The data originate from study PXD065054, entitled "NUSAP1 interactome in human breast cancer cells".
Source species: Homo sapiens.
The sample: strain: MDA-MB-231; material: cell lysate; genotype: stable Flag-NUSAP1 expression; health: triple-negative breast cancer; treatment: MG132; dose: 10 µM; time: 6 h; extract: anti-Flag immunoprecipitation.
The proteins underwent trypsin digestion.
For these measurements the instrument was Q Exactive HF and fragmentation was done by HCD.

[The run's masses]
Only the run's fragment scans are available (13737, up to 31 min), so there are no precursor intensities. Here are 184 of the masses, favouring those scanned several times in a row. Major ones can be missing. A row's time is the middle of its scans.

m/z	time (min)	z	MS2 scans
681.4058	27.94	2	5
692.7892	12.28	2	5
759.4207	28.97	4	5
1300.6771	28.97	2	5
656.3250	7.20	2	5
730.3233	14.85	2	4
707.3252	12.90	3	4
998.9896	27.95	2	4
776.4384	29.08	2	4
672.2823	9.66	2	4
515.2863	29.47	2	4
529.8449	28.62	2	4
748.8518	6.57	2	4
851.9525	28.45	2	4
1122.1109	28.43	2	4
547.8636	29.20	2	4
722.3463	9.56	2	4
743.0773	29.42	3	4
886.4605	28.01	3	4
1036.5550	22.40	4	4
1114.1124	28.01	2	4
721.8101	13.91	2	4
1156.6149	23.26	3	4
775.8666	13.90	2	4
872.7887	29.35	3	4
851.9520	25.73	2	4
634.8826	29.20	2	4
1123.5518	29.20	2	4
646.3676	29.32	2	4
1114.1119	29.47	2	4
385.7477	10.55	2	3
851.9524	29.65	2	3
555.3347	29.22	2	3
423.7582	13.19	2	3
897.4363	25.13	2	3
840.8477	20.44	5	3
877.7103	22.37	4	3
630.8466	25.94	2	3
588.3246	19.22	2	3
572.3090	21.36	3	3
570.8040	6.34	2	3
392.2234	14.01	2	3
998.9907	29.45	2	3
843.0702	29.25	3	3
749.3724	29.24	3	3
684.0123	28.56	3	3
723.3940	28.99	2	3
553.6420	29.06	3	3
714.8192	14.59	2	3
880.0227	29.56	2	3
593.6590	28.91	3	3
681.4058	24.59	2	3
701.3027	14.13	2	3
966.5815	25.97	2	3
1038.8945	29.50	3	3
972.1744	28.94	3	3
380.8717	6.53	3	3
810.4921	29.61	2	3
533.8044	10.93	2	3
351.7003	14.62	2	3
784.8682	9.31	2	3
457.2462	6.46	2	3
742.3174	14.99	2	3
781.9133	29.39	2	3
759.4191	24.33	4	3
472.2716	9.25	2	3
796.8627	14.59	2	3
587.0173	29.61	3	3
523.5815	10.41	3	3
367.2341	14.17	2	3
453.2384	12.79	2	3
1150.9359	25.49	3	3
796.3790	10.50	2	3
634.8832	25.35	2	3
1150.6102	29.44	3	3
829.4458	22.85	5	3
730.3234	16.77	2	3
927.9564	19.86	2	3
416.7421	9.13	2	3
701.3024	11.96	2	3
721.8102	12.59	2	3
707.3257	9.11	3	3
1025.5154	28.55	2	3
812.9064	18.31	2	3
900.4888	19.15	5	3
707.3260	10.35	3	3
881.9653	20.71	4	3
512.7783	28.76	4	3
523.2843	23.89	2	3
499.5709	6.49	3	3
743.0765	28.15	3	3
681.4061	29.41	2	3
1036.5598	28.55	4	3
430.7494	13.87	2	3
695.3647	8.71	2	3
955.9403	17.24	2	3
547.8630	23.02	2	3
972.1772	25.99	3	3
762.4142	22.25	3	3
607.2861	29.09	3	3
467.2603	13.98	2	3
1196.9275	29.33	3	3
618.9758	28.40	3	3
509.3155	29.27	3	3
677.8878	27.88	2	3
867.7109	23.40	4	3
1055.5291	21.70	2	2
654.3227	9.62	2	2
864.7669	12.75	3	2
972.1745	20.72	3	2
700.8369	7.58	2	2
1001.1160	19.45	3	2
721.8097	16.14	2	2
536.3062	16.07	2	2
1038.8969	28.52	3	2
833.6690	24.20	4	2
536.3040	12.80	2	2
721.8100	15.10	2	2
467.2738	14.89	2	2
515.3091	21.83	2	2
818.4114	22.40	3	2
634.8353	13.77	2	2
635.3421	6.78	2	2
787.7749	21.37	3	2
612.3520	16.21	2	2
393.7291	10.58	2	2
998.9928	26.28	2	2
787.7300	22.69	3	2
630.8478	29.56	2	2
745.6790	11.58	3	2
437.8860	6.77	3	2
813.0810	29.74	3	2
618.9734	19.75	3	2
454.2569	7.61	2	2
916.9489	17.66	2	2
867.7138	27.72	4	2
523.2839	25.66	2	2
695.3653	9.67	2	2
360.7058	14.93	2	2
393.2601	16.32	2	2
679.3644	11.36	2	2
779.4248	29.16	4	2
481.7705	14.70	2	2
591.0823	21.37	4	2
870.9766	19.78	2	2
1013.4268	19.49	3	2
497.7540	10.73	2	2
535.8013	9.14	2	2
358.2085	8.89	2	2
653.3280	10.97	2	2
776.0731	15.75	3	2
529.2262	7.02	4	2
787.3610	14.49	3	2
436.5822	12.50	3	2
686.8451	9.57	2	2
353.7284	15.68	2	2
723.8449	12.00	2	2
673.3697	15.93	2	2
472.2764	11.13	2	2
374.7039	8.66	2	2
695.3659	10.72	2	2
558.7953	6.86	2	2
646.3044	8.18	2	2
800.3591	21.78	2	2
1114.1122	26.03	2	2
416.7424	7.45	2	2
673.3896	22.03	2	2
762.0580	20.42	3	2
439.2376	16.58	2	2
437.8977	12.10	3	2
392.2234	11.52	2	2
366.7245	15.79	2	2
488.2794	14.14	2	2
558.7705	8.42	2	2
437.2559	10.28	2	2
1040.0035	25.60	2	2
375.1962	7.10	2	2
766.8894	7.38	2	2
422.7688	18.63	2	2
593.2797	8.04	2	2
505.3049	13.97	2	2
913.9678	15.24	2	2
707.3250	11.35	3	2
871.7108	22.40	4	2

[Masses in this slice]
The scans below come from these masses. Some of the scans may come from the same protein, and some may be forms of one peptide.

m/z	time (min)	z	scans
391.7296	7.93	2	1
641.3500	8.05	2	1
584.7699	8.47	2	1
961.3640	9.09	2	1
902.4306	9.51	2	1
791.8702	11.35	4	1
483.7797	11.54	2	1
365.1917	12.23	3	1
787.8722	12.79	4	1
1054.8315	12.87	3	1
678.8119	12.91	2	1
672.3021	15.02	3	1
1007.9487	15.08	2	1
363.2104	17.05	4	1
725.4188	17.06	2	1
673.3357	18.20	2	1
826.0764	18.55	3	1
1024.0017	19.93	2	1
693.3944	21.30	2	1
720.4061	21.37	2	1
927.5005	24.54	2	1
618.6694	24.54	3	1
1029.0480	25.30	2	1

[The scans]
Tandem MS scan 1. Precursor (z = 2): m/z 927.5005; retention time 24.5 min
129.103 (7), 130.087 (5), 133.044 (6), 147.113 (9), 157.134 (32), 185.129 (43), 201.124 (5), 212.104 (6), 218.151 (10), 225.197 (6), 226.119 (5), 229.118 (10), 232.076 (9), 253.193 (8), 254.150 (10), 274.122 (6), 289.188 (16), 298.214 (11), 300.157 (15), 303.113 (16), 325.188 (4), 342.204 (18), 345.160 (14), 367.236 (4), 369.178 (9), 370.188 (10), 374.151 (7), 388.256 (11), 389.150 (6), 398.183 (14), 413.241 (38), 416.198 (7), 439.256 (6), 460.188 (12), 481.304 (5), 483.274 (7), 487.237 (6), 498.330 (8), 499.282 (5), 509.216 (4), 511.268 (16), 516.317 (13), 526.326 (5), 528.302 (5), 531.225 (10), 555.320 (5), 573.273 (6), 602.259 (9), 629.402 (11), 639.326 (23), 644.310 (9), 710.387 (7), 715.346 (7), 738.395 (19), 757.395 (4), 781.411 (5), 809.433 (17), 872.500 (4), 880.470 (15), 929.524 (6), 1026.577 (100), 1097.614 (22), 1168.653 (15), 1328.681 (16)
Annotated peaks:
y1-H2O: 129.10
y1-NH3: 130.09
Imm-C(cam): 133.04
y1: 147.11
a2: 157.13
b2: 185.13
y2-NH3: 201.12
internal PGG: 212.10
y2: 218.15
internal APG: 226.12
internal LD: 229.12
internal C[+57.0215]A: 232.08
internal LC[+57.0215]: 274.12
y3: 289.19
b3: 298.21
internal C[+57.0215]AA: 303.11
internal LLD: 342.20
internal LC[+57.0215]A: 345.16
y4: 388.26
internal DLC[+57.0215]: 389.15
internal PGGW: 398.18
b4: 413.24
internal LC[+57.0215]AA: 416.20
internal DLC[+57.0215]A: 460.19
a5: 498.33
internal PGGWL: 511.27
y5: 516.32
b5: 526.33
y6: 629.40
internal PGGWLQ: 639.33
b7: 757.40
y8: 872.50
y9: 929.52
y10: 1026.58
y11: 1097.61
y12: 1168.65
y13: 1328.68
Best candidate: ALLDLC[+57.0215]AAPGGWLQVAAK
Chance of being right: 99%

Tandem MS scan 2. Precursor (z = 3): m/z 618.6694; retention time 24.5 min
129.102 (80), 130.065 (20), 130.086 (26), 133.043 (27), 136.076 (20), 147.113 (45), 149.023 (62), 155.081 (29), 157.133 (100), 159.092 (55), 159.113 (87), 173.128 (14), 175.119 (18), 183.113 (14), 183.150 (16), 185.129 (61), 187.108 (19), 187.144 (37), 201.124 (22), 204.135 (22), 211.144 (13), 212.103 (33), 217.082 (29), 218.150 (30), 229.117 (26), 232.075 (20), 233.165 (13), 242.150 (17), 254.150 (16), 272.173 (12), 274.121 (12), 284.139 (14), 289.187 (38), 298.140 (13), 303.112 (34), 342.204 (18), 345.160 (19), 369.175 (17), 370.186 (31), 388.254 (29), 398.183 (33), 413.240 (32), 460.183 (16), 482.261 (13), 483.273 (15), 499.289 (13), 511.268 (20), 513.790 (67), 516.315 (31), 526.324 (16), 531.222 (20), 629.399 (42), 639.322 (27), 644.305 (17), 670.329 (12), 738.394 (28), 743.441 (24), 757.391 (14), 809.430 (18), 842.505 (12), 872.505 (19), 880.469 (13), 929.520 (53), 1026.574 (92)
The same neutral mass as scan 1, in a different charge state and at about the same time. The peaks in common include scan 1's y2, y3, y4, y5, y6, y8, y9 and y10.
Annotated peaks:
y1-H2O: 129.10
y1-NH3: 130.09
Imm-C(cam): 133.04
y1: 147.11
internal PG: 155.08
a2: 157.13
Imm-W: 159.09
b2: 185.13
y2-NH3: 201.12
internal PGG: 212.10
y2: 218.15
internal LD: 229.12
internal C[+57.0215]A: 232.08
internal LQ: 242.15
internal LC[+57.0215]: 274.12
y3: 289.19
internal C[+57.0215]AA: 303.11
internal LLD: 342.20
internal LC[+57.0215]A: 345.16
y4: 388.25
internal PGGW: 398.18
b4: 413.24
internal DLC[+57.0215]A: 460.18
y5-NH3: 499.29
internal PGGWL: 511.27
y10 2+: 513.79
y5: 516.32
b5: 526.32
y6: 629.40
internal PGGWLQ: 639.32
b7: 757.39
y8: 872.51
y9: 929.52
y10: 1026.57
Best candidate: ALLDLC[+57.0215]AAPGGWLQVAAK
Chance of being right: 99%

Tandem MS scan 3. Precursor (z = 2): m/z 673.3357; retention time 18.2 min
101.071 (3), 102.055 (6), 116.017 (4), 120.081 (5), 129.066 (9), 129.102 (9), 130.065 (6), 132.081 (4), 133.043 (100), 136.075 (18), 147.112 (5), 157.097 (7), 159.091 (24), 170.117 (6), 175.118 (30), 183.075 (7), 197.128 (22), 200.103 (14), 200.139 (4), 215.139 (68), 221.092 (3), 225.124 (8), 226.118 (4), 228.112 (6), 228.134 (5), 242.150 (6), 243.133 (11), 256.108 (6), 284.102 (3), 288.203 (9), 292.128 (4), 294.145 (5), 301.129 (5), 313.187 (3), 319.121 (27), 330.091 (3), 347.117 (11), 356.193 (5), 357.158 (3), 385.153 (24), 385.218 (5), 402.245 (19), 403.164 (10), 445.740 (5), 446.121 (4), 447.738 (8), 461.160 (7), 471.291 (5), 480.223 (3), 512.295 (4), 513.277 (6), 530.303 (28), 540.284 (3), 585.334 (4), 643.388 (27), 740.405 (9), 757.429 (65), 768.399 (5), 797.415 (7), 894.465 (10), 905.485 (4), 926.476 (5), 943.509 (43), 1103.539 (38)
Annotated peaks:
Imm-Q: 101.07
a1: 102.06
Imm-C(cam): 133.04
Imm-W: 159.09
y1: 175.12
internal NL-CO: 200.14
a2: 215.14
b2-H2O: 225.12
internal NL: 228.13
internal LQ: 242.15
b2: 243.13
y2: 288.20
internal WN: 301.13
internal C[+57.0215]W-CO: 319.12
internal C[+57.0215]W: 347.12
internal NLQ: 356.19
b3-H2O: 385.15
y3-NH3: 385.22
y3: 402.25
b3: 403.16
internal C[+57.0215]WN: 461.16
y4-H2O: 512.30
y4-NH3: 513.28
y4: 530.30
y5: 643.39
y6-NH3: 740.41
y6: 757.43
y7-NH3: 926.48
y7: 943.51
y8: 1103.54
Best candidate: EIC[+57.0215]WNLQNIR
Chance of being right: 99%

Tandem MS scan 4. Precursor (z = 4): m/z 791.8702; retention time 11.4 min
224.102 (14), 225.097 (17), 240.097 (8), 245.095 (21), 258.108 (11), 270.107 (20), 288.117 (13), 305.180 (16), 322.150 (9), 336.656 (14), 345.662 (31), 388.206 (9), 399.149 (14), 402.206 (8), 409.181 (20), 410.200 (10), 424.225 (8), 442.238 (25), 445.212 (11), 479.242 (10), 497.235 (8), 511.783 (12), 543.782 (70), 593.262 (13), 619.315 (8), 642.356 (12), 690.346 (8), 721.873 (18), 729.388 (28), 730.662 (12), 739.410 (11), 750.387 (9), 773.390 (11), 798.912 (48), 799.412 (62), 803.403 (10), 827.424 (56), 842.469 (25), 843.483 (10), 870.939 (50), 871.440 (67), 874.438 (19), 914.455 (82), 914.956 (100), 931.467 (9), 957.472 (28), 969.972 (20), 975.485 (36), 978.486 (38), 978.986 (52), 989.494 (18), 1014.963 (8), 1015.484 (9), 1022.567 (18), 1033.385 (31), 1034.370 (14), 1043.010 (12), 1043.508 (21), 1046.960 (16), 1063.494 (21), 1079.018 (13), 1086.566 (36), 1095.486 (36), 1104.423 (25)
Annotated peaks:
y3: 305.18
b3: 322.15
b7-H2O 2+: 336.66
b7 2+: 345.66
b8 2+: 402.21
b4: 409.18
internal PPSQ: 410.20
y4-H2O: 424.23
y4: 442.24
internal PM[+15.9949]LS: 445.21
b10-H2O 2+: 479.24
internal PPSQS: 497.24
y10-CH4SO 2+: 511.78
y10 2+: 543.78
b6: 593.26
y6: 642.36
y7: 729.39
y21 3+: 730.66
b8: 803.40
y8: 842.47
b9: 874.44
b10-H2O: 957.47
b10: 975.49
y9: 989.49
y20-CH4SO 2+: 1014.96
y20 2+: 1046.96
y21-CH4SO 2+: 1063.49
y10: 1086.57
y21 2+: 1095.49
Best candidate: SPHSPSPIATPPSQSSSC[+57.0215]SDAPM[+15.9949]LSTVHSAK
Chance of being right: 99%

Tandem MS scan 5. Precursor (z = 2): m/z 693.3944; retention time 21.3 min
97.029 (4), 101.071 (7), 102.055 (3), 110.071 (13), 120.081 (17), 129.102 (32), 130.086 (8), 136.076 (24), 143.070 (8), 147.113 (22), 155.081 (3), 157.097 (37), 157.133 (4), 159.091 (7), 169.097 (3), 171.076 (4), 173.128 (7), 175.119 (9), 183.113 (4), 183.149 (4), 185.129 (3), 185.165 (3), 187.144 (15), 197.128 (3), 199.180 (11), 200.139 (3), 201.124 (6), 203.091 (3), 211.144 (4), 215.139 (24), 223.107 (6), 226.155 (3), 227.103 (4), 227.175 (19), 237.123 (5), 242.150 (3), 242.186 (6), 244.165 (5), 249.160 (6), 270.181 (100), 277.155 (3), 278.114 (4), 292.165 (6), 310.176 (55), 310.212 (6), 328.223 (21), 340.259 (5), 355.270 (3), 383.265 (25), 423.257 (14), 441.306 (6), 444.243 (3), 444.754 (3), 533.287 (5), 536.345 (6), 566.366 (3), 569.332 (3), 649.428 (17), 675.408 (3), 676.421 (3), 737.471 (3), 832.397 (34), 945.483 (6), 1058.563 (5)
Annotated peaks:
y1: 175.12
a2: 187.14
b2-H2O: 197.13
b2: 215.14
b3-H2O: 310.21
b3: 328.22
b4: 441.31
y4: 533.29
y7: 832.40
y8: 945.48
y9: 1058.56
Best candidate: TIILIPSDLAC[+71.0371]R
Chance of being right: 70%
Runners-up: another sequence or form (prob. 30%)

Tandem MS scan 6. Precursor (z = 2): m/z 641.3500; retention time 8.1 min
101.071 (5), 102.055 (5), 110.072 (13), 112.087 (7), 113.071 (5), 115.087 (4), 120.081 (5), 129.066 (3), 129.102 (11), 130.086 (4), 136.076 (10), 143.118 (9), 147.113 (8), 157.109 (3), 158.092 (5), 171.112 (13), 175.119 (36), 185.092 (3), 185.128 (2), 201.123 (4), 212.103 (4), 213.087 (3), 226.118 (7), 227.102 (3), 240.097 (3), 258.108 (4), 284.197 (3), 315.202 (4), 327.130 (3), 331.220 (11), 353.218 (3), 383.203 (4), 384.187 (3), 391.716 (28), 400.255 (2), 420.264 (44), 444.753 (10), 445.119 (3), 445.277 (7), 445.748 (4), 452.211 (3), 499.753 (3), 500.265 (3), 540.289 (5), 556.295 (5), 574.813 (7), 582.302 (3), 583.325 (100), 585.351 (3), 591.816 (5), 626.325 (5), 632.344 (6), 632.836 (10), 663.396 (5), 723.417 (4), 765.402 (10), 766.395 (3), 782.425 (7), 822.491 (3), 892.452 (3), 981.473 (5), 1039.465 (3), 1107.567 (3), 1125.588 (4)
Annotated peaks:
Imm-Q: 101.07
Imm-E: 102.06
Imm-R-NH3: 112.09
a2: 143.12
y1-H2O: 157.11
y1-NH3: 158.09
b2: 171.11
y1: 175.12
b3: 284.20
y2: 331.22
b4-H2O: 353.22
y6-NH3 2+: 383.20
y6 2+: 391.72
internal EPQP: 452.21
y8 2+: 499.75
y4-NH3: 540.29
y9 2+: 556.30
y10 2+: 591.82
precursor-H2O 2+: 632.34
precursor-NH3 2+: 632.84
y6-NH3: 765.40
y6: 782.43
y8-NH3: 981.47
b10: 1107.57
Best candidate: VALSEPQPERR
Chance of being right: 99%

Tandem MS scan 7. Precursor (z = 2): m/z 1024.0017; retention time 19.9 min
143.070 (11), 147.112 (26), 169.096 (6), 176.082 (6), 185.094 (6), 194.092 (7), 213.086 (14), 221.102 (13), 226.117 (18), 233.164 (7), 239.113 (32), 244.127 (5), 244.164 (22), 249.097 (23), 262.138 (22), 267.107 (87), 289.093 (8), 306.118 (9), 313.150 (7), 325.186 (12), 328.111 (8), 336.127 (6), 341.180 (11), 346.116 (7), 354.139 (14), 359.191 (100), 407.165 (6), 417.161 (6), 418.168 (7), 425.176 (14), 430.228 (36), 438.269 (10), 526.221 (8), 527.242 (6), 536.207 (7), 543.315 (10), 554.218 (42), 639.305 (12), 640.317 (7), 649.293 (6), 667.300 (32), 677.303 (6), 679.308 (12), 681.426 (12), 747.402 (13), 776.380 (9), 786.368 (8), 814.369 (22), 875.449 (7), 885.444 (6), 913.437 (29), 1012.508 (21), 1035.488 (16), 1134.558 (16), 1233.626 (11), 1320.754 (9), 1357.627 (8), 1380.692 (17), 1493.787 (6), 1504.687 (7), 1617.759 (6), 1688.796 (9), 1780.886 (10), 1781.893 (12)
Annotated peaks:
y1: 147.11
internal AP: 169.10
internal PD: 213.09
a2: 239.11
y2-H2O: 244.13
b2-H2O: 249.10
y2: 262.14
b2: 267.11
internal C[+57.0215]Q: 289.09
b3-H2O: 336.13
y3-H2O: 341.18
internal C[+57.0215]QG: 346.12
b3: 354.14
y3: 359.19
b4-H2O: 407.17
internal ESAE: 417.16
b4: 425.18
y4: 430.23
a5: 526.22
b5-H2O: 536.21
y5: 543.32
b5: 554.22
a6: 639.31
b6-H2O: 649.29
b6: 667.30
b12 2+: 679.31
y7: 747.40
b7: 814.37
a8: 885.44
b8: 913.44
b9: 1012.51
y9: 1035.49
y10: 1134.56
y11: 1233.63
y12: 1380.69
y13: 1493.79
b13: 1504.69
b14: 1617.76
b15: 1688.80
y16: 1780.89
y16 13C: 1781.89
Best candidate: HESAEIFVVC[+57.0215]QGFLAPDK
Chance of being right: 99%

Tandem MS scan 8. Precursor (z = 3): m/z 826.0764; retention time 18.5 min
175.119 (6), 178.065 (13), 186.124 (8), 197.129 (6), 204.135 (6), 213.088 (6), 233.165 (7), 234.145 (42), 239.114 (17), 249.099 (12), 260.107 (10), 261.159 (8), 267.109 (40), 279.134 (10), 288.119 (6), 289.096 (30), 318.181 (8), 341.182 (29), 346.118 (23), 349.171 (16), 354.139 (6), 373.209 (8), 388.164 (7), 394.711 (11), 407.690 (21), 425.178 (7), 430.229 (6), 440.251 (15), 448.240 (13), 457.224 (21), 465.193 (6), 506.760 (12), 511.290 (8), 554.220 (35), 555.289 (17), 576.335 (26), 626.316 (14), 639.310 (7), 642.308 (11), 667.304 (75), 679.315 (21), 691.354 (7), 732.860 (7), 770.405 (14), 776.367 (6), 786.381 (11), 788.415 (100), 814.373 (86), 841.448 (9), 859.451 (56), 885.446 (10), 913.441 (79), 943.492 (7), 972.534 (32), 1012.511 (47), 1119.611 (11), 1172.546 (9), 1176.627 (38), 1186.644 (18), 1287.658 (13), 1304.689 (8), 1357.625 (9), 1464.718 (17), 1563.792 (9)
Relative to scan 7, the neutral mass is about 429.22 Da heavier. The peaks in common include scan 7's b3, b4, b5, b6, b7, b8, b9 and b12 2+. Shifted by that mass: that scan's y1 to 576.34 (y5 here), y3 to 788.42 (y7 here), y4 to 859.45 (y8 here), y5 to 972.53 (y9 here), y7 to 1176.63 (y11 here).
Annotated peaks:
internal PD: 213.09
internal IF-CO: 233.17
y2: 234.15
a2: 239.11
b2-H2O: 249.10
internal VC[+57.0215]: 260.11
internal IF: 261.16
b2: 267.11
internal ESA: 288.12
internal C[+57.0215]Q: 289.10
internal GFL: 318.18
internal PDK: 341.18
internal C[+57.0215]QG: 346.12
y3: 349.17
b3: 354.14
internal VC[+57.0215]Q: 388.16
y7 2+: 394.71
b7 2+: 407.69
b4: 425.18
y8 2+: 430.23
internal PDKV: 440.25
y4: 448.24
b8 2+: 457.22
b9 2+: 506.76
b5: 554.22
y5: 576.34
a6: 639.31
internal PDKVDS: 642.31
b6: 667.30
b12 2+: 679.32
y13 2+: 732.86
y7-H2O: 770.41
a7: 786.38
y7: 788.42
b7: 814.37
y8-H2O: 841.45
y8: 859.45
a8: 885.45
b8: 913.44
y9: 972.53
b9: 1012.51
y10: 1119.61
b10: 1172.55
y11: 1176.63
y12-NH3: 1287.66
y12: 1304.69
b12: 1357.63
y13: 1464.72
y14: 1563.79
Best candidate: HESAEIFVVC[+57.0215]QGFLAPDKVDSK
Chance of being right: 99%

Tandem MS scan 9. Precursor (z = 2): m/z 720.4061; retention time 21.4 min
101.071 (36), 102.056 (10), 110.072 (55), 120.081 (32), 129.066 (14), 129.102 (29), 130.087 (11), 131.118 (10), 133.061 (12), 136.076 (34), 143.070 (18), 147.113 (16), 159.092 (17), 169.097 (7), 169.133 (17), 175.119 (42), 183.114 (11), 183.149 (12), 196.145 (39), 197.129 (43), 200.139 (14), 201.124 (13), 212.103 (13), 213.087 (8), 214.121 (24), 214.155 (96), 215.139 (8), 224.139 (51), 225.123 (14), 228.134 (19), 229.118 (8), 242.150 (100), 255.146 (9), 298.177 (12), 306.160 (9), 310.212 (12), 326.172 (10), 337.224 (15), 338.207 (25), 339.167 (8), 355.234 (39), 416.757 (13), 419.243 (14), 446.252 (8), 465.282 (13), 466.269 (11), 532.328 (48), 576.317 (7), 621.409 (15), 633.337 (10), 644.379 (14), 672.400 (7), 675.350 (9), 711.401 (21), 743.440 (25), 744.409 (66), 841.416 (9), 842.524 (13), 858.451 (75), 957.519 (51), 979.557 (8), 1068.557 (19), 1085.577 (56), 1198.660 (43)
Annotated peaks:
Imm-Q: 101.07
y1: 175.12
a2: 214.16
b2-H2O: 224.14
b2-NH3: 225.12
b2: 242.15
b3-H2O: 337.22
b3-NH3: 338.21
b3: 355.23
b4-H2O: 465.28
b4-NH3: 466.27
precursor-H2O 2+: 711.40
y9: 957.52
y10-NH3: 1068.56
y10: 1085.58
y11: 1198.66
Best candidate: IQLQDAGRIAAQR
Chance of being right: 90%

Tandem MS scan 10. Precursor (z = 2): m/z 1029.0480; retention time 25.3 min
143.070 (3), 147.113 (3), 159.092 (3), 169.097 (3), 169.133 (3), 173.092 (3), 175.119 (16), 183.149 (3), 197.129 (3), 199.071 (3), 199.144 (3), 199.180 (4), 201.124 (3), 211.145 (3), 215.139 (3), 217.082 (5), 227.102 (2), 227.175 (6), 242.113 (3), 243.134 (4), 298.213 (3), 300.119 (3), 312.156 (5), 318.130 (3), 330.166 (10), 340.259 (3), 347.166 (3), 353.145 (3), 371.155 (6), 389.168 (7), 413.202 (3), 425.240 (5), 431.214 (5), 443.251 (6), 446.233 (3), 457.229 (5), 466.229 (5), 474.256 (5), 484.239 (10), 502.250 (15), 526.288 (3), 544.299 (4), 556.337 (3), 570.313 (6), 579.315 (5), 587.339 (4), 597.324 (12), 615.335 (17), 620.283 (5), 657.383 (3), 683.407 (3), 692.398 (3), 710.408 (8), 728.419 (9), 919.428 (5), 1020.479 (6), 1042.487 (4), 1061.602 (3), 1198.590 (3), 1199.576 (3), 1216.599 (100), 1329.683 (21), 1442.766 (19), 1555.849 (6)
Annotated peaks:
internal PV-CO: 169.13
b2: 173.09
y1: 175.12
internal LP-CO: 183.15
internal PV: 197.13
internal SE-H2O: 199.07
internal LI-CO: 199.18
internal VT: 201.12
internal LP: 211.15
internal EL-CO: 215.14
internal SE: 217.08
internal LI: 227.18
b3-H2O: 242.11
internal EL: 243.13
internal TSE-H2O: 300.12
internal SEL-H2O: 312.16
internal TSE: 318.13
internal SEL: 330.17
internal LIL: 340.26
y3: 347.17
b4-H2O: 371.16
b4: 389.17
internal TSEL: 431.21
internal SELI: 443.25
y4: 446.23
a5: 474.26
b5-H2O: 484.24
b5: 502.25
a6: 587.34
b6-H2O: 597.32
b6: 615.34
y5: 620.28
b7-H2O: 710.41
b7: 728.42
y8: 919.43
y9: 1020.48
y11-H2O: 1198.59
y11-NH3: 1199.58
y11: 1216.60
y12: 1329.68
y13: 1442.77
y14: 1555.85
Best candidate: ATSELILLPVTGLEC[+71.0371]VGDR
Chance of being right: 90%

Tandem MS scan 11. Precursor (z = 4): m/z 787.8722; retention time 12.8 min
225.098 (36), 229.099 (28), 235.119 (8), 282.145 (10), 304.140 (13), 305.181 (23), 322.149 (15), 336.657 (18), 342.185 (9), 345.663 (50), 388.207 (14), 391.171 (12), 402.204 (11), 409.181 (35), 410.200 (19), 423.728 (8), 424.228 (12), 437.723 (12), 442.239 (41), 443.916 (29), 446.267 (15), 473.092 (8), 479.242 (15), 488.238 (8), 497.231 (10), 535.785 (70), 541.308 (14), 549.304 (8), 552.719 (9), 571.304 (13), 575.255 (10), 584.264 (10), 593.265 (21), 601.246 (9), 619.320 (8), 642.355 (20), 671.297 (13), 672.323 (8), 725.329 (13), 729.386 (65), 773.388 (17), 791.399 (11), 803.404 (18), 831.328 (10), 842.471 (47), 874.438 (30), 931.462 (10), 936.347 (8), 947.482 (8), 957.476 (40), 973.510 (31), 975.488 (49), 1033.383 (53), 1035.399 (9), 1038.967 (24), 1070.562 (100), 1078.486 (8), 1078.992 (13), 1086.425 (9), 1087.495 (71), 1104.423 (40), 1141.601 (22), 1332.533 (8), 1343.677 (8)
Against scan 4, the neutral mass is about 15.99 Da lighter. The peaks in common include scan 4's b8 2+, b9, b10, y3, y4, y6, y7 and y8. Shifted by that mass, divided by the ion's charge: scan 4's y9 to 973.51, y10 to 1070.56, y10 2+ to 535.79, y20 2+ to 1038.97, y21 2+ to 1087.50.
Annotated peaks:
internal HS: 225.10
internal PM: 229.10
internal PH: 235.12
internal PSP: 282.15
b3-H2O: 304.14
y3: 305.18
b3: 322.15
b7-H2O 2+: 336.66
internal PML: 342.19
b7 2+: 345.66
b4-H2O: 391.17
b8 2+: 402.20
b4: 409.18
internal PPSQ: 410.20
y4-H2O: 424.23
b9 2+: 437.72
y4: 442.24
b10-H2O 2+: 479.24
internal PPSQS: 497.23
y10 2+: 535.79
y5: 541.31
y11 2+: 571.30
b6-H2O: 575.26
internal PPSQSS: 584.26
b6: 593.27
y6: 642.36
y21 3+: 725.33
y7: 729.39
b8: 803.40
y8: 842.47
b9: 874.44
b10-H2O: 957.48
y9: 973.51
b10: 975.49
y20 2+: 1038.97
y10: 1070.56
y21-H2O 2+: 1078.49
y21-H2O 2+ 13C: 1078.99
y21 2+: 1087.50
y11: 1141.60
Best candidate: SPHSPSPIATPPSQSSSC[+57.0215]SDAPMLSTVHSAK
Chance of being right: 99%

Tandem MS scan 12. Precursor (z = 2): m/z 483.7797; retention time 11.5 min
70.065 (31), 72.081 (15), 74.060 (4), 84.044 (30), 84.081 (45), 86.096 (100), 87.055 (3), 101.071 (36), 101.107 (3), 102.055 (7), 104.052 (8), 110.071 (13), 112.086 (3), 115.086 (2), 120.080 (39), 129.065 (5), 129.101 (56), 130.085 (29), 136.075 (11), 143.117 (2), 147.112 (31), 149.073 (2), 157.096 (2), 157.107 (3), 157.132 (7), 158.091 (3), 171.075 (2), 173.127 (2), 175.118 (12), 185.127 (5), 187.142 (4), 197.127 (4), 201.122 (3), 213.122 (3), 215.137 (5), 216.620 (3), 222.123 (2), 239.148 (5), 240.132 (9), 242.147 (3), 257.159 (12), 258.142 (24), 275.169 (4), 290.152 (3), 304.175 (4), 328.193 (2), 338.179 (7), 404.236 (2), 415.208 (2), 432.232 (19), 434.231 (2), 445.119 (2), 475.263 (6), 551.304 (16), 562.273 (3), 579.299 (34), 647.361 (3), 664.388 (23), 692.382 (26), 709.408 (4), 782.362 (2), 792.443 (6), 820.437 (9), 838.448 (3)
Annotated peaks:
Imm-Q-NH3: 84.04
Imm-K-NH3: 84.08
Imm-L/I: 86.10
Imm-Q: 101.07
Imm-K: 101.11
Imm-R-NH3: 112.09
Imm-F: 120.08
y1-H2O: 129.10
y1-NH3: 130.09
y1: 147.11
internal LQ: 242.15
y2-H2O: 257.16
y2-NH3: 258.14
y2: 275.17
b4 2+: 290.15
b2: 304.18
b5-NH3 2+: 338.18
a3: 404.24
b3-NH3: 415.21
b3: 432.23
precursor-NH3 2+: 475.26
a4: 551.30
b4-NH3: 562.27
b4: 579.30
a5: 664.39
b5: 692.38
a6: 792.44
b6: 820.44
Best candidate: RFQFLQK
Chance of being right: 99%

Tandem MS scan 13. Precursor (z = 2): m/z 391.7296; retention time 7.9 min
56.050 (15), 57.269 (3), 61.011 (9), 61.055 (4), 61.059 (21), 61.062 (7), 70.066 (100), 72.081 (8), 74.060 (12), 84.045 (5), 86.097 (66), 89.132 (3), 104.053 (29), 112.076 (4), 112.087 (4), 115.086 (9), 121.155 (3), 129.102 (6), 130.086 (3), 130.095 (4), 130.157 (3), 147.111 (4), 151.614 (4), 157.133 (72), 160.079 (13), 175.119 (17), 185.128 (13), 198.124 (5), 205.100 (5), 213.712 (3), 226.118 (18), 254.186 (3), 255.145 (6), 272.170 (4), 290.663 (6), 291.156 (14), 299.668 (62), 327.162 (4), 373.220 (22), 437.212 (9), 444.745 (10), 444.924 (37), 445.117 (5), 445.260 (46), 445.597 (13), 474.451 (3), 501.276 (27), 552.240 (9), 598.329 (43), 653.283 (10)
Annotated peaks:
Imm-P: 70.07
Imm-T: 74.06
Imm-Q-NH3: 84.05
Imm-L/I: 86.10
Imm-R-NH3: 112.09
a2: 157.13
y1: 175.12
b2: 185.13
internal PQ-CO: 198.12
internal PQ: 226.12
a3: 254.19
y2-NH3: 255.15
y2: 272.17
y5-H2O 2+: 290.66
y5-NH3 2+: 291.16
y5 2+: 299.67
y3: 373.22
y4: 501.28
y5: 598.33
Best candidate: ALPQTPR
Chance of being right: 75%
Runners-up: another sequence or form (prob. 25%)

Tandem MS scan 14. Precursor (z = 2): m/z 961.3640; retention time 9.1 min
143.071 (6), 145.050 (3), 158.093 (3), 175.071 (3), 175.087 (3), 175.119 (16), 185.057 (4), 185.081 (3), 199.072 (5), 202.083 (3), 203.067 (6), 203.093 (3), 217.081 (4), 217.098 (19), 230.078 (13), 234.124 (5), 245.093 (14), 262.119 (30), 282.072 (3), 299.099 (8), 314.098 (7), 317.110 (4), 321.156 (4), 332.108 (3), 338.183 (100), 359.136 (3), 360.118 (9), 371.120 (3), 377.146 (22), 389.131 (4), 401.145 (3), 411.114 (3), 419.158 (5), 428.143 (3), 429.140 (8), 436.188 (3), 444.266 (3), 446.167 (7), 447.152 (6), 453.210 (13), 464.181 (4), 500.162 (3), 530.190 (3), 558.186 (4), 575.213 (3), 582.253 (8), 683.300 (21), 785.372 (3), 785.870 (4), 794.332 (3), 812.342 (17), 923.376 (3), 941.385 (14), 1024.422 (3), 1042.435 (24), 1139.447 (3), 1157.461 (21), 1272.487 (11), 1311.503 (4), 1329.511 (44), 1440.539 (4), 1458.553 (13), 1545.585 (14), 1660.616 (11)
Annotated peaks:
y1-NH3: 158.09
internal DS-CO: 175.07
y1: 175.12
internal DS-H2O: 185.06
internal SE-H2O: 199.07
internal ND-CO: 202.08
internal DS: 203.07
internal SE: 217.08
internal ND: 230.08
a2: 234.12
b2-NH3: 245.09
b2: 262.12
internal NDS-H2O: 299.10
internal DSE-H2O: 314.10
internal NDS: 317.11
y2-NH3: 321.16
internal DSE: 332.11
y2: 338.18
b3-H2O: 359.14
b3-NH3: 360.12
b3: 377.15
internal DSEG: 389.13
y3-NH3: 436.19
b4-H2O: 446.17
b4-NH3: 447.15
y3: 453.21
b4: 464.18
b5-H2O: 575.21
y4: 582.25
y5: 683.30
y6-H2O: 794.33
y6: 812.34
y7-H2O: 923.38
y7: 941.39
y8-H2O: 1024.42
y8: 1042.44
y9-H2O: 1139.45
y9: 1157.46
y10: 1272.49
y11-H2O: 1311.50
y11: 1329.51
y12-H2O: 1440.54
y12: 1458.55
y13: 1545.59
y14: 1660.62
Best candidate: FNDSEGDDTEETEDYR
Chance of being right: 99%

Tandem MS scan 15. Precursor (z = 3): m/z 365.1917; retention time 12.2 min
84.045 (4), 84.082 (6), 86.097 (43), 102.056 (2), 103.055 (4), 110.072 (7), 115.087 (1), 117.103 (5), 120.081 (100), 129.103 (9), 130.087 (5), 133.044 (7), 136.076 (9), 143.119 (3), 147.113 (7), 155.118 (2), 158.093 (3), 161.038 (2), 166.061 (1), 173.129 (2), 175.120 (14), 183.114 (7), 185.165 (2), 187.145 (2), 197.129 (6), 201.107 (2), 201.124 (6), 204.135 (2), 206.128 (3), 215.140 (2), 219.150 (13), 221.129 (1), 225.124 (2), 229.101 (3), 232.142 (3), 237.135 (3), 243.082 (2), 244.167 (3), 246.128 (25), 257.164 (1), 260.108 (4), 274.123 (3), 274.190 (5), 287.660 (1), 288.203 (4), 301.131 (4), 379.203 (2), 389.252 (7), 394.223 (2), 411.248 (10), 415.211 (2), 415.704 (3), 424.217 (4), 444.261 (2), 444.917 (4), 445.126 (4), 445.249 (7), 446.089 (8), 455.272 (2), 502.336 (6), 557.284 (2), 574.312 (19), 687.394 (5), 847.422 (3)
Annotated peaks:
Imm-L/I: 86.10
Imm-H: 110.07
Imm-F: 120.08
Imm-C(cam): 133.04
Imm-Y: 136.08
y1-NH3: 158.09
y1: 175.12
y3 2+: 206.13
a2: 219.15
internal HV: 237.14
internal C[+57.0215]I-CO: 246.13
y2-NH3: 257.16
internal VC[+57.0215]: 260.11
internal C[+57.0215]I: 274.12
y2: 274.19
y4 2+: 287.66
internal YH: 301.13
y3-NH3: 394.22
y3: 411.25
y6-NH3 2+: 415.70
y6 2+: 424.22
y4-NH3: 557.28
y4: 574.31
y5: 687.39
y6: 847.42
Best candidate: FVC[+57.0215]IYHVR
Chance of being right: 99%

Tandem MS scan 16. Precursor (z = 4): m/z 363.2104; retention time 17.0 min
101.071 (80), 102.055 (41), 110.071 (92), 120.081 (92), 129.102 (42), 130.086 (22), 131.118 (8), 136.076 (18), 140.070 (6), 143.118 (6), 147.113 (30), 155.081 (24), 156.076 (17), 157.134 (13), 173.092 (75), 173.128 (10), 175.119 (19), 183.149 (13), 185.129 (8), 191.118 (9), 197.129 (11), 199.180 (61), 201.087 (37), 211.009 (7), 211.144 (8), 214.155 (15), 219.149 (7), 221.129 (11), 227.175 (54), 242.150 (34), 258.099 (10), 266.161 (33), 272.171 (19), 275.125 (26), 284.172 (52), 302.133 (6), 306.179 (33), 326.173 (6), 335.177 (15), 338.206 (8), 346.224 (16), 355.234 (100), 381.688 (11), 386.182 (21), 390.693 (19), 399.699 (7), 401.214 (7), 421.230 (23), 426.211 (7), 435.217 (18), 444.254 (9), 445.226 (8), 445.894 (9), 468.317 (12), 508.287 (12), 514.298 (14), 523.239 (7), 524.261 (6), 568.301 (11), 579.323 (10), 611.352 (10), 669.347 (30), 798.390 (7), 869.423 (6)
Annotated peaks:
Imm-Q: 101.07
Imm-E: 102.06
Imm-H: 110.07
Imm-F: 120.08
y1-H2O: 129.10
y1-NH3: 130.09
y1: 147.11
internal LA-CO: 157.13
internal AE-CO: 173.09
internal LA: 185.13
a2: 199.18
internal AE: 201.09
internal LQ-CO: 214.16
b2: 227.18
internal LQ: 242.15
y2-H2O: 266.16
internal HH: 275.13
y2: 284.17
internal AET: 302.13
y5-H2O 2+: 326.17
y5 2+: 335.18
b3-NH3: 338.21
b3: 355.23
internal TFH: 386.18
y6-H2O 2+: 390.69
y6 2+: 399.70
y3: 421.23
y7-H2O 2+: 426.21
y7 2+: 435.22
b4: 468.32
internal TFHH: 523.24
y4: 568.30
y5: 669.35
y6: 798.39
y7: 869.42
Best candidate: ILQLLAETFHHK
Chance of being right: 99%

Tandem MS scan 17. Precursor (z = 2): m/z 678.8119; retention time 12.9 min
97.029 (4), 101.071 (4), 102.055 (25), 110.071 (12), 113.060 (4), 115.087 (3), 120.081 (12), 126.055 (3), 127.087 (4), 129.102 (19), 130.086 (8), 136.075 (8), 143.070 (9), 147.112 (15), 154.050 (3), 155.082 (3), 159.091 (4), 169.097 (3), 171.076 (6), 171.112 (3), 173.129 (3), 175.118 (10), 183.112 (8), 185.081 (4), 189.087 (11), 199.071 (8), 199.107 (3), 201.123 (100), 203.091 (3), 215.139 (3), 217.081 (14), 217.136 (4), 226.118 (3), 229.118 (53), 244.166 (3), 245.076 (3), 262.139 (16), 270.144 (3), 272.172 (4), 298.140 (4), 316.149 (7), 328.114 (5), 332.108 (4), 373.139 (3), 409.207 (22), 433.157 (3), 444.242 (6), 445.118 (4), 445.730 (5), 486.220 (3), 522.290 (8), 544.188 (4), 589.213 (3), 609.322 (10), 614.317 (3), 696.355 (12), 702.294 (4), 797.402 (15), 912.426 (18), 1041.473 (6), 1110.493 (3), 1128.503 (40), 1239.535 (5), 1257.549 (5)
Annotated peaks:
Imm-E: 102.06
Imm-F: 120.08
y1-H2O: 129.10
y1-NH3: 130.09
y1: 147.11
internal TS-H2O: 171.08
internal TS: 189.09
internal ES-H2O: 199.07
a2: 201.12
internal ES: 217.08
b2: 229.12
internal ED: 245.08
y2: 262.14
b3-H2O: 298.14
b3: 316.15
internal SED: 332.11
y3: 409.21
internal SEDT: 433.16
y4: 522.29
y5: 609.32
y6: 696.36
y7: 797.40
y8: 912.43
y9: 1041.47
y10-H2O: 1110.49
y10: 1128.50
y11-H2O: 1239.54
y11: 1257.55
Best candidate: VESEDTSSLFDK
Chance of being right: 99%

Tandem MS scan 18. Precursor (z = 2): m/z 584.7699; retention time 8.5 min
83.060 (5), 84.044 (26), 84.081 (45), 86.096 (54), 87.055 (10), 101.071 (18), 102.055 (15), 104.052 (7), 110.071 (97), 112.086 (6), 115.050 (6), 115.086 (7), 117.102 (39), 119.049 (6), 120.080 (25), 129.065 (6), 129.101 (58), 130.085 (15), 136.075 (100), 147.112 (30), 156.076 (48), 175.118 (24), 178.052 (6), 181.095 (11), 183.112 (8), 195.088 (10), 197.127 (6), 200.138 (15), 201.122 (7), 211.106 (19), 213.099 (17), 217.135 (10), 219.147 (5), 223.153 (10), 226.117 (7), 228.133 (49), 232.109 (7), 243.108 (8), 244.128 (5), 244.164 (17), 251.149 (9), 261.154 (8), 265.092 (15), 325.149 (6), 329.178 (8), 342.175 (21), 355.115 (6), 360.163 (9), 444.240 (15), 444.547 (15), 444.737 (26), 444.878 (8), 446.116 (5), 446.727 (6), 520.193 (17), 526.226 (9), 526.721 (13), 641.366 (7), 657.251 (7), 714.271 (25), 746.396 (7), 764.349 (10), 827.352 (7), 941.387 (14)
Annotated peaks:
Imm-Q-NH3: 84.04
Imm-L/I: 86.10
Imm-N: 87.06
Imm-Q: 101.07
Imm-H: 110.07
Imm-F: 120.08
y1: 156.08
y2-H2O: 195.09
a2: 200.14
b2-NH3: 211.11
y2: 213.10
b2: 228.13
b3-NH3: 325.15
b3: 342.18
internal GHC[+57.0215]: 355.12
y3: 360.16
y4: 520.19
y9-NH3 2+: 526.72
y5: 657.25
y6: 714.27
y7: 827.35
y8: 941.39
Best candidate: VQNIGHC[+57.0215]FGH
Chance of being right: 99%

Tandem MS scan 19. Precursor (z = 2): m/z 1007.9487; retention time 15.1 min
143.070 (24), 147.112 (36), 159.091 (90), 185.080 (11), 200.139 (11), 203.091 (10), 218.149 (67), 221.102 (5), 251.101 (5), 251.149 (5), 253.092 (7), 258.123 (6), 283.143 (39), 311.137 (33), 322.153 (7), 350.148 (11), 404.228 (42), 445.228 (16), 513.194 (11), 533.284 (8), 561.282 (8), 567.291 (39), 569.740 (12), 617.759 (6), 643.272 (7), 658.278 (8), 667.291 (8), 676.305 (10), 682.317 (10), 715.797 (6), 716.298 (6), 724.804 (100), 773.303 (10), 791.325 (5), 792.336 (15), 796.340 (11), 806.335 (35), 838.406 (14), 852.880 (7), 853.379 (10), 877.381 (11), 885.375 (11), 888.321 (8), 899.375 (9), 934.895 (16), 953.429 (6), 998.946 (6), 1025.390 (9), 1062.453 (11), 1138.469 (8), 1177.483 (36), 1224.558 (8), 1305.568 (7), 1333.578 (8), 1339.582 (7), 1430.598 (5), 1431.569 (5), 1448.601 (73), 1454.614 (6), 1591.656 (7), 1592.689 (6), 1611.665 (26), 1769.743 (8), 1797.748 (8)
Annotated peaks:
y1: 147.11
Imm-W: 159.09
y2-H2O: 200.14
y2: 218.15
internal LH: 251.15
internal HD: 253.09
internal WA: 258.12
a2: 283.14
b2: 311.14
internal YW-CO: 322.15
internal YW: 350.15
y3: 404.23
a4: 533.28
b4: 561.28
y4: 567.29
b10 2+: 617.76
b11 2+: 667.29
b5: 676.31
y5: 682.32
b12-H2O 2+: 715.80
b12-NH3 2+: 716.30
b12 2+: 724.80
b6: 791.33
y13 2+: 796.34
b13 2+: 806.34
y7: 838.41
y14 2+: 852.88
y14 2+ 13C: 853.38
b14 2+: 899.38
b15 2+: 934.90
y8: 953.43
precursor-H2O 2+: 998.95
b8: 1062.45
b9: 1177.48
y10: 1224.56
b11: 1333.58
y11: 1339.58
b12-H2O: 1430.60
b12-NH3: 1431.57
b12: 1448.60
y12: 1454.61
y13: 1591.66
b13: 1611.67
a14: 1769.74
b14: 1797.75
Best candidate: YFLHDDRDDGVDYWAK
Chance of being right: 99%

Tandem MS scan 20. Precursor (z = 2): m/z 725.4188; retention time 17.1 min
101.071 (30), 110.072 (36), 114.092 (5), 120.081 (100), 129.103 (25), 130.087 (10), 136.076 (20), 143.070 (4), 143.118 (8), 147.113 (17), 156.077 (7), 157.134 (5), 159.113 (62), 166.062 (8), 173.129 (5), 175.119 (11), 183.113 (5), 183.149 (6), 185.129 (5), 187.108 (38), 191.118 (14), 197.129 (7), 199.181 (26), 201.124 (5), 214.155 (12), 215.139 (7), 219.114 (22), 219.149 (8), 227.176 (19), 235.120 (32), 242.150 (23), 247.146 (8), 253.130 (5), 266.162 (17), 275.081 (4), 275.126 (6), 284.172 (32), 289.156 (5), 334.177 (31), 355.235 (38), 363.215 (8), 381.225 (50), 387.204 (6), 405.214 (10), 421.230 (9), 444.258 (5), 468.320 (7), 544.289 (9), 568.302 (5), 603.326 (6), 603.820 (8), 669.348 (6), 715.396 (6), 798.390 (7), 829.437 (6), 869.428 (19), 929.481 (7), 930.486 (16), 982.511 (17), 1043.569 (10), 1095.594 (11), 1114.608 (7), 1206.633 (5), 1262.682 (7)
The same neutral mass as scan 16, in a different charge state and at about the same time. Shared peaks include scan 16's b4, y1, y2, y3, y4, y5, y6 and y7.
Annotated peaks:
Imm-Q: 101.07
Imm-H: 110.07
Imm-F: 120.08
y1-H2O: 129.10
y1-NH3: 130.09
y1: 147.11
a2: 199.18
b2: 227.18
y2-H2O: 266.16
y2: 284.17
b3: 355.24
y3: 421.23
b4: 468.32
y4: 568.30
y10-H2O 2+: 603.33
y10-NH3 2+: 603.82
y5: 669.35
y6: 798.39
y7: 869.43
y8: 982.51
y9: 1095.59
y10-NH3: 1206.63
Best candidate: ILQLLAETFHHK
Chance of being right: 90%

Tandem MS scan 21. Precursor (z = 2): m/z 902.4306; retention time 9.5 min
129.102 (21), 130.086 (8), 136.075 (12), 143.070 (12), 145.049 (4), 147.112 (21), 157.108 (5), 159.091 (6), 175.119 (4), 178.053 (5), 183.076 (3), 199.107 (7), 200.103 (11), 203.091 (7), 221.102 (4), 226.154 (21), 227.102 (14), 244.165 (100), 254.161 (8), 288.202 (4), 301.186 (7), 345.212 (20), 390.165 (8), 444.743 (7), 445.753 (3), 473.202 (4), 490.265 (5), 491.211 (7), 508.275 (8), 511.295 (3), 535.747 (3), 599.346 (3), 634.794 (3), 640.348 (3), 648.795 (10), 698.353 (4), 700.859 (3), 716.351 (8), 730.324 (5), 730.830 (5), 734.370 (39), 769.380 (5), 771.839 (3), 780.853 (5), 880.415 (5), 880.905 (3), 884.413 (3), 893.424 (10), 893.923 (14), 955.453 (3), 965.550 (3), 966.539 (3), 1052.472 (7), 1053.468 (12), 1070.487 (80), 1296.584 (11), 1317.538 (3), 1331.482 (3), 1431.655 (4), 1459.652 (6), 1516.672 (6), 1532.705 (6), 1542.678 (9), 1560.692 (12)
Annotated peaks:
y1-H2O: 129.10
y1-NH3: 130.09
Imm-Y: 136.08
y1: 147.11
Imm-W: 159.09
internal TP: 199.11
y2-H2O: 226.15
internal PE: 227.10
y2: 244.17
b2: 254.16
y3: 345.21
internal PEY: 390.17
y4-H2O: 490.27
internal PEYT: 491.21
y4: 508.28
b4: 511.30
b8 2+: 535.75
b10 2+: 648.80
b11 2+: 730.32
b11 2+ 13C: 730.83
y6: 734.37
b6: 769.38
b12-H2O 2+: 771.84
b12 2+: 780.85
precursor-H2O 2+: 893.42
precursor-NH3 2+: 893.92
b7: 955.45
b8-H2O: 1052.47
b8-NH3: 1053.47
b8: 1070.49
b10: 1296.58
a11: 1431.66
b11: 1459.65
a12: 1532.71
b12-H2O: 1542.68
b12: 1560.69
Best candidate: RPKEEEWDPEYTPK
Chance of being right: 99%

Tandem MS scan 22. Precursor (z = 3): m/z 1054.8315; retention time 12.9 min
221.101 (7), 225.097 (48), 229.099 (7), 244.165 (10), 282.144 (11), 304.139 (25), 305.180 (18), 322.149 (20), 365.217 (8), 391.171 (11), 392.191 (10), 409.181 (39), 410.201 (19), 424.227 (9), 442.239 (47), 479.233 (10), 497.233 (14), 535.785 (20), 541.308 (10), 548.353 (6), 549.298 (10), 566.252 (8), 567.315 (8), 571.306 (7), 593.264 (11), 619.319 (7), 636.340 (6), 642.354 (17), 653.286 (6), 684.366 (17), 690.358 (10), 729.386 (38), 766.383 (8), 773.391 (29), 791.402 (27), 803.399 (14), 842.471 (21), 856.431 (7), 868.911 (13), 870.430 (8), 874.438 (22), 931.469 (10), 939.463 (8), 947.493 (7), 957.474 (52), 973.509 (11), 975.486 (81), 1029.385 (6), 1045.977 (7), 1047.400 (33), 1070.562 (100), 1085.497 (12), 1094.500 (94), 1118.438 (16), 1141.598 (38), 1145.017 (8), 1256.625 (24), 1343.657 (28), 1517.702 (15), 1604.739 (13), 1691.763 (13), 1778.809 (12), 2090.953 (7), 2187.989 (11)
Relative to scan 11, the neutral mass is about 14.01 Da heavier. The peaks in common include that scan's y6, y7, y8, y9, y10, y10 2+, y11 and y11 2+. Moved by the same mass, divided by the ion's charge: that scan's y20 2+ to 1045.98, y21 2+ to 1094.50.
Annotated peaks:
internal HS: 225.10
internal PM: 229.10
internal PSP: 282.14
b3-H2O: 304.14
y3: 305.18
b3: 322.15
b4-H2O: 391.17
b4: 409.18
internal PPSQ: 410.20
y4-H2O: 424.23
y4: 442.24
internal PPSQS: 497.23
y10 2+: 535.79
y5: 541.31
internal PSPIAT: 567.32
y11 2+: 571.31
b6: 593.26
y6: 642.35
y7: 729.39
b8: 803.40
y8: 842.47
b9-H2O: 856.43
b9: 874.44
a10: 947.49
b10-H2O: 957.47
y9: 973.51
b10: 975.49
y20 2+: 1045.98
y10: 1070.56
y21-H2O 2+: 1085.50
y21 2+: 1094.50
y11: 1141.60
y22 2+: 1145.02
b13: 1256.63
y13: 1343.66
y14: 1517.70
y15: 1604.74
y16: 1691.76
y17: 1778.81
y20: 2090.95
y21: 2187.99
Best candidate: SPHSPSPIATPPSQSSSC[+71.0371]SDAPMLSTVHSAK
Chance of being right: 90%

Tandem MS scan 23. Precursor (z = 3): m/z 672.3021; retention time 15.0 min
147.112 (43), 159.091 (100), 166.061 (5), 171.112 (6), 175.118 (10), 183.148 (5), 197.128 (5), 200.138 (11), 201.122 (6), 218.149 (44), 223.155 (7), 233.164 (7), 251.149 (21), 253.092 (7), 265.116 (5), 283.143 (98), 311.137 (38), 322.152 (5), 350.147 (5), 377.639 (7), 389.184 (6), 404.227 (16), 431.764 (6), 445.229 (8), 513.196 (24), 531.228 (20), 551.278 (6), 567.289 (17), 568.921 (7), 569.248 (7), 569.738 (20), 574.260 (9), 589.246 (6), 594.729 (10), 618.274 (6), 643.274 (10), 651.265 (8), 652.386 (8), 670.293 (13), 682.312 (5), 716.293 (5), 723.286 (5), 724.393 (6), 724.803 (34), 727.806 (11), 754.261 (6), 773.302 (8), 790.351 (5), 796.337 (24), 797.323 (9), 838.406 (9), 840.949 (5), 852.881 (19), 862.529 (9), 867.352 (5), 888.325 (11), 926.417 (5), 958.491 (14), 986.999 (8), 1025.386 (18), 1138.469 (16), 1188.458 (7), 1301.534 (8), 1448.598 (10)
Same neutral mass as scan 19, at another charge and at about the same time. Shared peaks include scan 19's y1, y2, y3, y4, y5, y7, y13 2+ and y14 2+.
Annotated peaks:
y1: 147.11
Imm-W: 159.09
y2-H2O: 200.14
y2-NH3: 201.12
y2: 218.15
internal LH-CO: 223.16
internal LH: 251.15
internal HD: 253.09
a2: 283.14
b2: 311.14
internal YW-CO: 322.15
internal YW: 350.15
y3: 404.23
y13 3+: 531.23
y4: 567.29
y14 3+: 568.92
b9 2+: 589.25
y11 2+: 670.29
y5: 682.31
b12-NH3 2+: 716.29
b12 2+: 724.80
y12 2+: 727.81
y13 2+: 796.34
b13-H2O 2+: 797.32
y7: 838.41
y14 2+: 852.88
y15 2+: 926.42
b12: 1448.60
Best candidate: YFLHDDRDDGVDYWAK
Chance of being right: 99%

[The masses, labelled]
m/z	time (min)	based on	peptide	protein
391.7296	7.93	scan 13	ALPQTPR (uncertain)	-
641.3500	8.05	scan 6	VALSEPQPERR	SRRT
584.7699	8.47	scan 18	VQNIGHC[+57.0215]FGH	WDR6
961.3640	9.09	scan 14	FNDSEGDDTEETEDYR	BCLAF1
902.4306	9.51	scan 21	RPKEEEWDPEYTPK	BCLAF1
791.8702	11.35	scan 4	SPHSPSPIATPPSQSSSC[+57.0215]SDAPM[+15.9949]LSTVHSAK	BCLAF1
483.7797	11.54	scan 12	RFQFLQK	FTSJ3
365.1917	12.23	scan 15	FVC[+57.0215]IYHVR	PWP2
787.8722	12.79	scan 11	SPHSPSPIATPPSQSSSC[+57.0215]SDAPMLSTVHSAK	BCLAF1
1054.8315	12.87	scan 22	SPHSPSPIATPPSQSSSC[+71.0371]SDAPMLSTVHSAK	BCLAF1
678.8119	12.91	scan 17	VESEDTSSLFDK	HIF1A
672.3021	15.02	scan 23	YFLHDDRDDGVDYWAK	BCLAF1
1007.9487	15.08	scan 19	YFLHDDRDDGVDYWAK	BCLAF1
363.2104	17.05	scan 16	ILQLLAETFHHK	WDR6
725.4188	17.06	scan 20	ILQLLAETFHHK	WDR6
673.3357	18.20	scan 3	EIC[+57.0215]WNLQNIR	SRRT
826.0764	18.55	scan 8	HESAEIFVVC[+57.0215]QGFLAPDKVDSK	FTSJ3
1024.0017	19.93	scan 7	HESAEIFVVC[+57.0215]QGFLAPDK	FTSJ3
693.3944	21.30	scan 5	TIILIPSDLAC[+71.0371]R (uncertain)	HIF1A, if the peptide is right
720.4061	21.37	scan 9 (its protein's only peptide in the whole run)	IQLQDAGRIAAQR	SLC25A22 (rests on one peptide)
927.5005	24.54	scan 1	ALLDLC[+57.0215]AAPGGWLQVAAK	FTSJ3
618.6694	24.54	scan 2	ALLDLC[+57.0215]AAPGGWLQVAAK	FTSJ3
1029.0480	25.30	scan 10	ATSELILLPVTGLEC[+71.0371]VGDR	WDR6

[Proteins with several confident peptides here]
- Scans 1, 2, 7, 8 and 12: 4 peptides of pre-rRNA 2'-O-ribose RNA methyltransferase FTSJ3 (FTSJ3, Q8IY81). These scans cover residues 38-44, 47-64 and 188-209 of its 847 residues.
- Scans 3 and 6: 2 peptides of Serrate RNA effector molecule homolog (SRRT, Q9BXP5). These scans cover residues 450-460 and 477-486 of its 876 residues.
- Scans 4, 11, 14, 19, 21, 22 and 23: 4 peptides of Bcl-2-associated transcription factor 1 (BCLAF1, Q9NYF8). These scans cover residues 225-255, 394-409, 829-842 and 846-861 of its 920 residues.
- Scans 10, 16, 18 and 20: 3 peptides of tRNA (34-2'-O)-methyltransferase regulator WDR6 (WDR6, Q9NNW5). These scans cover residues 12-30, 248-257 and 899-910 of its 1121 residues.